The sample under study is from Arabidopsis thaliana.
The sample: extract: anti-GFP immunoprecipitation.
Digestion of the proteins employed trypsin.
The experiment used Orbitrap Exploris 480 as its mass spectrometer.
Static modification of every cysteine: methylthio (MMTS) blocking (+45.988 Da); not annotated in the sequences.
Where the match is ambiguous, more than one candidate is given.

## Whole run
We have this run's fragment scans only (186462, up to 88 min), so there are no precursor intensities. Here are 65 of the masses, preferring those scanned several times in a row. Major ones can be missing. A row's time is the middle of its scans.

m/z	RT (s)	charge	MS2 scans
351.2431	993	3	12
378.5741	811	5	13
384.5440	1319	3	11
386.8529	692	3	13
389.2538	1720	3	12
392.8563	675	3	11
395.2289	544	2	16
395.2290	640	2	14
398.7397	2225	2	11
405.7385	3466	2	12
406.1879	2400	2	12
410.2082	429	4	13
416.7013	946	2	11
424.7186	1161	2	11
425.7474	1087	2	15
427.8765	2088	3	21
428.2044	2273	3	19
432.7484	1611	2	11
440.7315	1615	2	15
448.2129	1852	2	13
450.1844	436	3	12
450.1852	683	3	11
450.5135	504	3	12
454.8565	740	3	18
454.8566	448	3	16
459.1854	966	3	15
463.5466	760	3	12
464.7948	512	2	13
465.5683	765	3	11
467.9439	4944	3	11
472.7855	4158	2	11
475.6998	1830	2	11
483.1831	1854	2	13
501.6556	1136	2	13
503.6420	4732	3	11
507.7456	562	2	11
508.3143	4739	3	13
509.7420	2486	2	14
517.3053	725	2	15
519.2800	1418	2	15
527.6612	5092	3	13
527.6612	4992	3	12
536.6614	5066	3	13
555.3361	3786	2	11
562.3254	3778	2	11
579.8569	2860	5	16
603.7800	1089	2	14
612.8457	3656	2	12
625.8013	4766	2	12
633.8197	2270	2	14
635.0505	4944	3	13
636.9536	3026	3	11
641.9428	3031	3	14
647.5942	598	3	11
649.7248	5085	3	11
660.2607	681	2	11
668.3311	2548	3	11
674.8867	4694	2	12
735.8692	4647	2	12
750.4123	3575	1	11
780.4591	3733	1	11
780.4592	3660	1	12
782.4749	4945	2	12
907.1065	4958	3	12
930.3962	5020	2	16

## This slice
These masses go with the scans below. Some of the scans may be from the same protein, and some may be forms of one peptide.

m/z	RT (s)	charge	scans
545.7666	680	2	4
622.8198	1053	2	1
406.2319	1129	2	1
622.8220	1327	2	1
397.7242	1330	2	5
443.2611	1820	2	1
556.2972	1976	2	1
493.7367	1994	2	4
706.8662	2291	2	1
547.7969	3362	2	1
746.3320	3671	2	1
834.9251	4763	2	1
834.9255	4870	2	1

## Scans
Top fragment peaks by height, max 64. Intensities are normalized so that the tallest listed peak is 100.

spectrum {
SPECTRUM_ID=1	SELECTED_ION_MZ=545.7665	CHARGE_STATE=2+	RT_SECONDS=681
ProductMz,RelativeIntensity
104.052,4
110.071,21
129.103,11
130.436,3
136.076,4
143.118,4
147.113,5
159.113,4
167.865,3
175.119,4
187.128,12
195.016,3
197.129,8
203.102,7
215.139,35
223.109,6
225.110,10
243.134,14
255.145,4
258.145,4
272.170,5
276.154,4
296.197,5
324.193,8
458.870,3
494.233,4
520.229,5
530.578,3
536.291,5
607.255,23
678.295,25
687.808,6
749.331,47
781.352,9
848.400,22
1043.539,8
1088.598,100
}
Best hit: ELVAASEDEK (99%)
Protein: Protein disulfide-isomerase like 2-1 (PDIL2-1, O22263)
Fragment ions: 129.103 = y1-H2O, 147.113 = y1, 215.139 = a2, 243.134 = b2, 258.145 = y2-H2O, 276.154 = y2, 324.193 = b3-H2O, 520.229 = y4, 607.255 = y5, 678.295 = y6, 749.331 = y7, 848.400 = y8

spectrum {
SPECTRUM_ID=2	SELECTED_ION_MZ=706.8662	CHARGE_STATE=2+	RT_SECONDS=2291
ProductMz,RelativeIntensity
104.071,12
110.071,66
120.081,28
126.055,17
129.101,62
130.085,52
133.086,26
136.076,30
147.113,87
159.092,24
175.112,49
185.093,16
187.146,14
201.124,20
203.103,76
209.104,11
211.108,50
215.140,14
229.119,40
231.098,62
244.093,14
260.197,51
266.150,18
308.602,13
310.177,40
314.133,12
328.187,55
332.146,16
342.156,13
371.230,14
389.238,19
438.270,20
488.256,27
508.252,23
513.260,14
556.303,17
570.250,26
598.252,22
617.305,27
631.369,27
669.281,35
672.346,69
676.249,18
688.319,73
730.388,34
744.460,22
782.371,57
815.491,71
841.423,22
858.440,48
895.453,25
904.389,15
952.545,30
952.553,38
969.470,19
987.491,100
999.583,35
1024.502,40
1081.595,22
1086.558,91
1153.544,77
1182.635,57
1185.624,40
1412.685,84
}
Best hit: TETEHALLEEIK (99%)
Protein: Mediator of RNA polymerase II transcription subunit 15a (MED15A, F4I171)
Fragment ions: 110.071 = Imm-H, 130.085 = y1-NH3, 147.113 = y1, 203.103 = a2, 209.104 = int HA, 231.098 = b2, 260.197 = y2, 314.133 = b3-H2O, 332.146 = b3, 371.230 = y3-H2O, 389.238 = y3, 570.250 = a5, 598.252 = b5, 631.369 = y5, 669.281 = b6, 744.460 = y6, 782.371 = b7, 815.491 = y7, 895.453 = b8, 952.545 = y8, 1024.502 = b9, 1081.595 = y9, 1153.544 = b10, 1182.635 = y10

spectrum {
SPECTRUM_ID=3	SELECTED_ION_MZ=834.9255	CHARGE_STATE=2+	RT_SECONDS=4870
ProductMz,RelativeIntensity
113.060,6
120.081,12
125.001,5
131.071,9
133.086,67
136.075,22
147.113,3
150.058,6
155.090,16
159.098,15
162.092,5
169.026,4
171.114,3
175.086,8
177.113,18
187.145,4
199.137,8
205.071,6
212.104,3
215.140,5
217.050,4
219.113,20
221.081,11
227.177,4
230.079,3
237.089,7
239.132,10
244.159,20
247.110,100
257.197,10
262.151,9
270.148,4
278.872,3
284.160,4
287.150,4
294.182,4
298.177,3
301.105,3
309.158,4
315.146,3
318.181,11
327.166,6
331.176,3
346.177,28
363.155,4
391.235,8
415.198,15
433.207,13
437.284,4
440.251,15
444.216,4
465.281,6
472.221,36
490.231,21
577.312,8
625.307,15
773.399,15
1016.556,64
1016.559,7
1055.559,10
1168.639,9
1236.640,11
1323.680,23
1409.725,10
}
Best hit: [+26.0157]-YGVSGYPTIQWFPK (90%)
Protein: Protein disulfide-isomerase like 2-1 (PDIL2-1, O22263)
Fragment ions: 120.081 = Imm-F, 136.075 = Imm-Y, 147.113 = y1, 162.092 = a1, 187.145 = int TI-CO, 215.140 = int TI, 219.113 = a2, 247.110 = b2, 287.150 = int QW-CO, 315.146 = int QW, 318.181 = a3, 346.177 = b3, 391.235 = y3, 415.198 = b4-H2O, 433.207 = b4, 440.251 = int PTIQ, 472.221 = b5-H2O, 490.231 = b5, 577.312 = y4, 773.399 = int PTIQWF, 1016.556 = y8, 1236.640 = y10, 1323.680 = y11

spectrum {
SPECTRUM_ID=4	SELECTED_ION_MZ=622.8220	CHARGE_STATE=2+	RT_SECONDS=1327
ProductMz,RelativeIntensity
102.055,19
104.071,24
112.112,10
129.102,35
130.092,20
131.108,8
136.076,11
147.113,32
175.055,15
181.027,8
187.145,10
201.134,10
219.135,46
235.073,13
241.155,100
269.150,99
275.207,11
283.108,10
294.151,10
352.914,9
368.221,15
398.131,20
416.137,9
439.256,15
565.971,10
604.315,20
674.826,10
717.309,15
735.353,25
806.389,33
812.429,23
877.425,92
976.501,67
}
Best hit: [+26.0157]-ELVAASEDEKK (90%)
Protein: Protein disulfide-isomerase like 2-1 (PDIL2-1, O22263)
Fragment ions: 102.055 = Imm-E, 129.102 = y1-H2O, 147.113 = y1, 241.155 = a2, 269.150 = b2, 275.207 = y2, 368.221 = b3, 439.256 = b4, 735.353 = y6, 806.389 = y7, 877.425 = y8, 976.501 = y9

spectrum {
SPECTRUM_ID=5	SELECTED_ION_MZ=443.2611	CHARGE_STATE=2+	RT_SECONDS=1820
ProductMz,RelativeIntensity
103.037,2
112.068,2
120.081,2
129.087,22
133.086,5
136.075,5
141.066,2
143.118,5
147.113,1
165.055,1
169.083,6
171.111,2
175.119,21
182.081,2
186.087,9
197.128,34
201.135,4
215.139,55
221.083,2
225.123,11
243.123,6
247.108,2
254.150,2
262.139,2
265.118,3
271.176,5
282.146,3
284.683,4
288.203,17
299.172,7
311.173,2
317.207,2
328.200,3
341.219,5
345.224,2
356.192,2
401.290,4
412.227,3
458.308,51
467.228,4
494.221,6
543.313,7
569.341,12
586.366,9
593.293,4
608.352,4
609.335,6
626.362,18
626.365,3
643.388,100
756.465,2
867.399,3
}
Best hit: EIGQGIIR (99%)
Protein: Vicilin-like seed storage protein At3g22640 (PAP85, Q9LUJ7)
Fragment ions: 143.118 = int IG-CO, 171.111 = int IG, 175.119 = y1, 186.087 = int GQ, 215.139 = a2, 225.123 = b2-H2O, 271.176 = y2-NH3, 282.146 = b3-H2O, 288.203 = y2, 299.172 = int IGQ, 356.192 = int IGQG, 401.290 = y3, 458.308 = y4, 467.228 = b5-H2O, 569.341 = y5-NH3, 586.366 = y5, 626.362 = y6-NH3, 643.388 = y6, 756.465 = y7

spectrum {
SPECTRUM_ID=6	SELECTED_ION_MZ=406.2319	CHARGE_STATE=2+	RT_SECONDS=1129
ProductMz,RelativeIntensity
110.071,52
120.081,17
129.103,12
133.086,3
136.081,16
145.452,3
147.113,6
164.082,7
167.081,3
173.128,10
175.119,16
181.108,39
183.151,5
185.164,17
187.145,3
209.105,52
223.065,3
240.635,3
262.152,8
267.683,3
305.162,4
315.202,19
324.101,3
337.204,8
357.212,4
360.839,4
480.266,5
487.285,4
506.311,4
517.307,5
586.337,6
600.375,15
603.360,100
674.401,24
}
Best hit: HAPALFR (95%)
Protein: Vicilin-like seed storage protein At3g22640 (PAP85, Q9LUJ7)
Fragment ions: 110.071 = Imm-H, 120.081 = Imm-F, 175.119 = y1, 181.108 = a2, 209.105 = b2, 305.162 = y2-NH3, 506.311 = y4, 586.337 = y5-NH3, 603.360 = y5, 674.401 = y6

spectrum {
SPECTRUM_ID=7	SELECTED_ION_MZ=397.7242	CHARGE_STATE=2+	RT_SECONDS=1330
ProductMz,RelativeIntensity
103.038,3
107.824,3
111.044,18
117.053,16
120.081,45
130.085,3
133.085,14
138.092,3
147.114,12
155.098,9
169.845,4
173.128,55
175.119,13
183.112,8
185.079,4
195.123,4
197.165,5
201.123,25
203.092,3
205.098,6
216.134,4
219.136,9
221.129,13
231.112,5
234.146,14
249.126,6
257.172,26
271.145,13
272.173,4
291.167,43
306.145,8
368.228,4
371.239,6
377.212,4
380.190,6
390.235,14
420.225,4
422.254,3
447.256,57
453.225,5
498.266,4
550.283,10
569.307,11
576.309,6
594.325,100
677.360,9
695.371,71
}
Best hit: VTFGVGSK (99%)
Protein: Vicilin-like seed storage protein At3g22640 (PAP85, Q9LUJ7)
Fragment ions: 120.081 = Imm-F, 130.085 = y1-NH3, 147.114 = y1, 173.128 = a2, 183.112 = b2-H2O, 201.123 = b2, 205.098 = int FG, 216.134 = y2-H2O, 221.129 = int TF-CO, 231.112 = int TF-H2O, 234.146 = y2, 249.126 = int TF, 291.167 = y3, 306.145 = int TFG, 390.235 = y4, 447.256 = y5, 576.309 = y6-H2O, 594.325 = y6, 677.360 = y7-H2O, 695.371 = y7

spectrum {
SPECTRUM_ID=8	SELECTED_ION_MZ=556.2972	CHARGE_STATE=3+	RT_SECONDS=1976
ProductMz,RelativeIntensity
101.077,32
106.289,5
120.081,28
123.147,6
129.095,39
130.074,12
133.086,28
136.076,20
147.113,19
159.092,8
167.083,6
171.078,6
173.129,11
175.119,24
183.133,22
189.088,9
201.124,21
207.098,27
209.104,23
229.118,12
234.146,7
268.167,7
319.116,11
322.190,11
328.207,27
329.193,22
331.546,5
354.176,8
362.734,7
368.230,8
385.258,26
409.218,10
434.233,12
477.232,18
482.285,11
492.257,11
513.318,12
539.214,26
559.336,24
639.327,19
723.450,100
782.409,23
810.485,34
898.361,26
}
Best hit: AHLSSTQMSPIQPLR with an M+1 precursor (99%)
Protein: Mediator of RNA polymerase II transcription subunit 15a (MED15A, F4I171)
Fragment ions: 175.119 = y1, 209.104 = b2, 322.190 = b3, 354.176 = b7-H2O²⁺, 368.230 = y3-NH3, 385.258 = y3, 409.218 = b4, 513.318 = y4, 723.450 = y6, 810.485 = y7

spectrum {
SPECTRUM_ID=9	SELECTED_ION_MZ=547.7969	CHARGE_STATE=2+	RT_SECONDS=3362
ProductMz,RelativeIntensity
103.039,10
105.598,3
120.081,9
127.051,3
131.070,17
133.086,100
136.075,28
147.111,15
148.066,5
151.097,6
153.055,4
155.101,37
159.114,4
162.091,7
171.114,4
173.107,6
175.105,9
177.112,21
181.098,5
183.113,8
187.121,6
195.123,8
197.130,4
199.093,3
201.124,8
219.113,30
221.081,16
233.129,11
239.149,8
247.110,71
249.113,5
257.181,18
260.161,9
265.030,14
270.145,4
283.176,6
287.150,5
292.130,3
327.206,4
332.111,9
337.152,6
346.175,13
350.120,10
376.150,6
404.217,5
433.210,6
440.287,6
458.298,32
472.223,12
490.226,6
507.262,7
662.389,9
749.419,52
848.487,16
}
Best hit: [+26.0157]-YGVSGFPTLK (90%)
Protein: Protein disulfide-isomerase like 2-1 (PDIL2-1, O22263)
Fragment ions: 120.081 = Imm-F, 136.075 = Imm-Y, 147.111 = y1, 162.091 = a1, 219.113 = a2, 247.110 = b2, 292.130 = int SGF, 346.175 = b3, 433.210 = b4, 440.287 = y4-H2O, 458.298 = y4, 472.223 = b5-H2O, 490.226 = b5, 662.389 = y6, 749.419 = y7, 848.487 = y8

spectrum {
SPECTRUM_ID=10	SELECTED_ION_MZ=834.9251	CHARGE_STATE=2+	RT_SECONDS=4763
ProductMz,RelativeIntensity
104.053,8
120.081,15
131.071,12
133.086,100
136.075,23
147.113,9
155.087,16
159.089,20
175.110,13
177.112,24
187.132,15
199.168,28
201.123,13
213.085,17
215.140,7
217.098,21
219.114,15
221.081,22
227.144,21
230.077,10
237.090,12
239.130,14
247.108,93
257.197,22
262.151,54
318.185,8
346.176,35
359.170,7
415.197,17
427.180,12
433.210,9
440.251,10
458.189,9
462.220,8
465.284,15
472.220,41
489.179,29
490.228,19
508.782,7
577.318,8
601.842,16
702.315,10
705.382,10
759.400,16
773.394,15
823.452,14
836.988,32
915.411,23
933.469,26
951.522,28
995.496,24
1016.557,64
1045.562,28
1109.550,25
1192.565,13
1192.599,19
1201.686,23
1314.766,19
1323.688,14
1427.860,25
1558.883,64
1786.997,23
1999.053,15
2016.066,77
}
The same precursor as scan 3, but 2 min earlier. Shared peaks include that scan's b2, b3, b4, b5, y1, y4, y8 and y11.
Best hit: [+26.0157]-YGVSGYPTIQWFPK (90%)
Protein: Protein disulfide-isomerase like 2-1 (PDIL2-1, O22263)
Fragment ions: 120.081 = Imm-F, 136.075 = Imm-Y, 147.113 = y1, 159.089 = Imm-W, 219.114 = a2, 247.108 = b2, 318.185 = a3, 346.176 = b3, 415.197 = b4-H2O, 433.210 = b4, 440.251 = int PTIQ, 472.220 = b5-H2O, 490.228 = b5, 508.782 = y8²⁺, 577.318 = y4, 705.382 = y5, 773.394 = int PTIQWF, 1016.557 = y8, 1323.688 = y11

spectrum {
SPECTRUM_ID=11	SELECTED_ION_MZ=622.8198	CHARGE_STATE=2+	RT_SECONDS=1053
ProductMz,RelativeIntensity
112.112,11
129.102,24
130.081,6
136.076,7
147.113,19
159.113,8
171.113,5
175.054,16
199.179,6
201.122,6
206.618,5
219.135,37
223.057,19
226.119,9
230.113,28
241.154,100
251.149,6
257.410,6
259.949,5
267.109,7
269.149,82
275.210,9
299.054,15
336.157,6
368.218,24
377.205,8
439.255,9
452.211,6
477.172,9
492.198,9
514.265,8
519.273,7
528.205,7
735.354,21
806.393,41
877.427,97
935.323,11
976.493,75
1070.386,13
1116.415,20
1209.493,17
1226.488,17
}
The same precursor as scan 4, but 5 min earlier. The peaks in common include that scan's b3, b4, y1, y2, y6, y7, y8 and y9.
Best hit: [+26.0157]-ELVAASEDEKK (85%); alternatively another sequence or form (15%)
Protein: Protein disulfide-isomerase like 2-1 (PDIL2-1, O22263)
Fragment ions: 129.102 = y1-H2O, 147.113 = y1, 171.113 = int VA, 230.113 = int AAS, 241.154 = a2, 269.149 = b2, 275.210 = y2, 368.218 = b3, 439.255 = b4, 519.273 = y4, 735.354 = y6, 806.393 = y7, 877.427 = y8, 976.493 = y9

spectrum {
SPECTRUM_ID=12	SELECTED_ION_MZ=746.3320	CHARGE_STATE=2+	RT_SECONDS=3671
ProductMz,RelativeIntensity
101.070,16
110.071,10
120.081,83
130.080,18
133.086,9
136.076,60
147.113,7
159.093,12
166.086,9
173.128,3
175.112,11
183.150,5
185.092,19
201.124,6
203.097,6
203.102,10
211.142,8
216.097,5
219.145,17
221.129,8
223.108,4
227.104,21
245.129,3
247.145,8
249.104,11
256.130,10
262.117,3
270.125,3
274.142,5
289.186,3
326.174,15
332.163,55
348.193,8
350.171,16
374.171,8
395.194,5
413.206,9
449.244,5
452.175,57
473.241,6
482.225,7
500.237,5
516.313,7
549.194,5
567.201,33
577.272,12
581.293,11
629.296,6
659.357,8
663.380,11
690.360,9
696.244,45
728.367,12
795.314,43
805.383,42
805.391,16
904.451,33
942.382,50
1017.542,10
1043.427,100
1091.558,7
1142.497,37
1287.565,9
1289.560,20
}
Best hit: TTFVTFVEN[+0.9840]GCAR (99%)
Protein: Vicilin-like seed storage protein At3g22640 (PAP85, Q9LUJ7)
Fragment ions: 120.081 = Imm-F, 173.128 = int VT-CO, 185.092 = b2-H2O, 201.124 = int VT, 203.102 = b2, 247.145 = int FV, 332.163 = b3-H2O, 348.193 = int TFV, 350.171 = b3, 449.244 = b4, 452.175 = y4, 567.201 = y5, 696.244 = y6, 795.314 = y7, 942.382 = y8, 1043.427 = y9, 1142.497 = y10, 1289.560 = y11

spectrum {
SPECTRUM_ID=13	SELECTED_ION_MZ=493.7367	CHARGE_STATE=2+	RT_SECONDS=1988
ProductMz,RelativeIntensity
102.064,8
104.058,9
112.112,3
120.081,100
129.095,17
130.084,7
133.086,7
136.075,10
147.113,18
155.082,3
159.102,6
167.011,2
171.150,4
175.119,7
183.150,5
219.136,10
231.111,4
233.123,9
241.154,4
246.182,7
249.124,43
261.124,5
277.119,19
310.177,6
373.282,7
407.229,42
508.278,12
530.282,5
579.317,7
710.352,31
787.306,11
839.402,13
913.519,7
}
Best hit: FEMATPYK (99%)
Protein: Vicilin-like seed storage protein At3g22640 (PAP85, Q9LUJ7)
Fragment ions: 120.081 = Imm-F, 130.084 = y1-NH3, 136.075 = Imm-Y, 147.113 = y1, 249.124 = a2, 261.124 = int PY, 277.119 = b2, 310.177 = y2, 407.229 = y3, 508.278 = y4, 579.317 = y5, 710.352 = y6, 839.402 = y7

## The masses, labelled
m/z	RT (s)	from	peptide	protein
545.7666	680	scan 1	ELVAASEDEK	PDIL2-1
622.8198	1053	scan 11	[+26.0157]-ELVAASEDEKK	PDIL2-1
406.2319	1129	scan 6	HAPALFR	PAP85
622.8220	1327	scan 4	[+26.0157]-ELVAASEDEKK	PDIL2-1
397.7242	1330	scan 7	VTFGVGSK	PAP85
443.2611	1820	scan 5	EIGQGIIR	PAP85
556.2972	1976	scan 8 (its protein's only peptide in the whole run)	AHLSSTQMSPIQPLR with an M+1 precursor	MED15A (rests on one peptide)
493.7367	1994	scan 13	FEMATPYK	PAP85
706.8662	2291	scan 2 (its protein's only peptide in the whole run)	TETEHALLEEIK	MED15A (rests on one peptide)
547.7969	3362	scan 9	[+26.0157]-YGVSGFPTLK	PDIL2-1
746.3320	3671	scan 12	TTFVTFVEN[+0.9840]GCAR	PAP85
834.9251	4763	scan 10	[+26.0157]-YGVSGYPTIQWFPK	PDIL2-1
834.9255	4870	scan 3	[+26.0157]-YGVSGYPTIQWFPK	PDIL2-1

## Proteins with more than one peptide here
- Scans 1, 3, 4, 9, 10 and 11: 4 peptides of Protein disulfide-isomerase like 2-1 (PDIL2-1, O22263). These scans cover residues 92-105, 211-220 and 275-285 of its 361 residues.
- Scans 2 and 8: 2 peptides of Mediator of RNA polymerase II transcription subunit 15a (MED15A, F4I171). These scans cover residues 1167-1178 and 1230-1244 of its 1335 residues.
- Scans 5, 6, 7, 12 and 13: 5 peptides of Vicilin-like seed storage protein At3g22640 (PAP85, Q9LUJ7). These scans cover residues 91-97, 231-238, 331-351 and 438-445 of its 486 residues.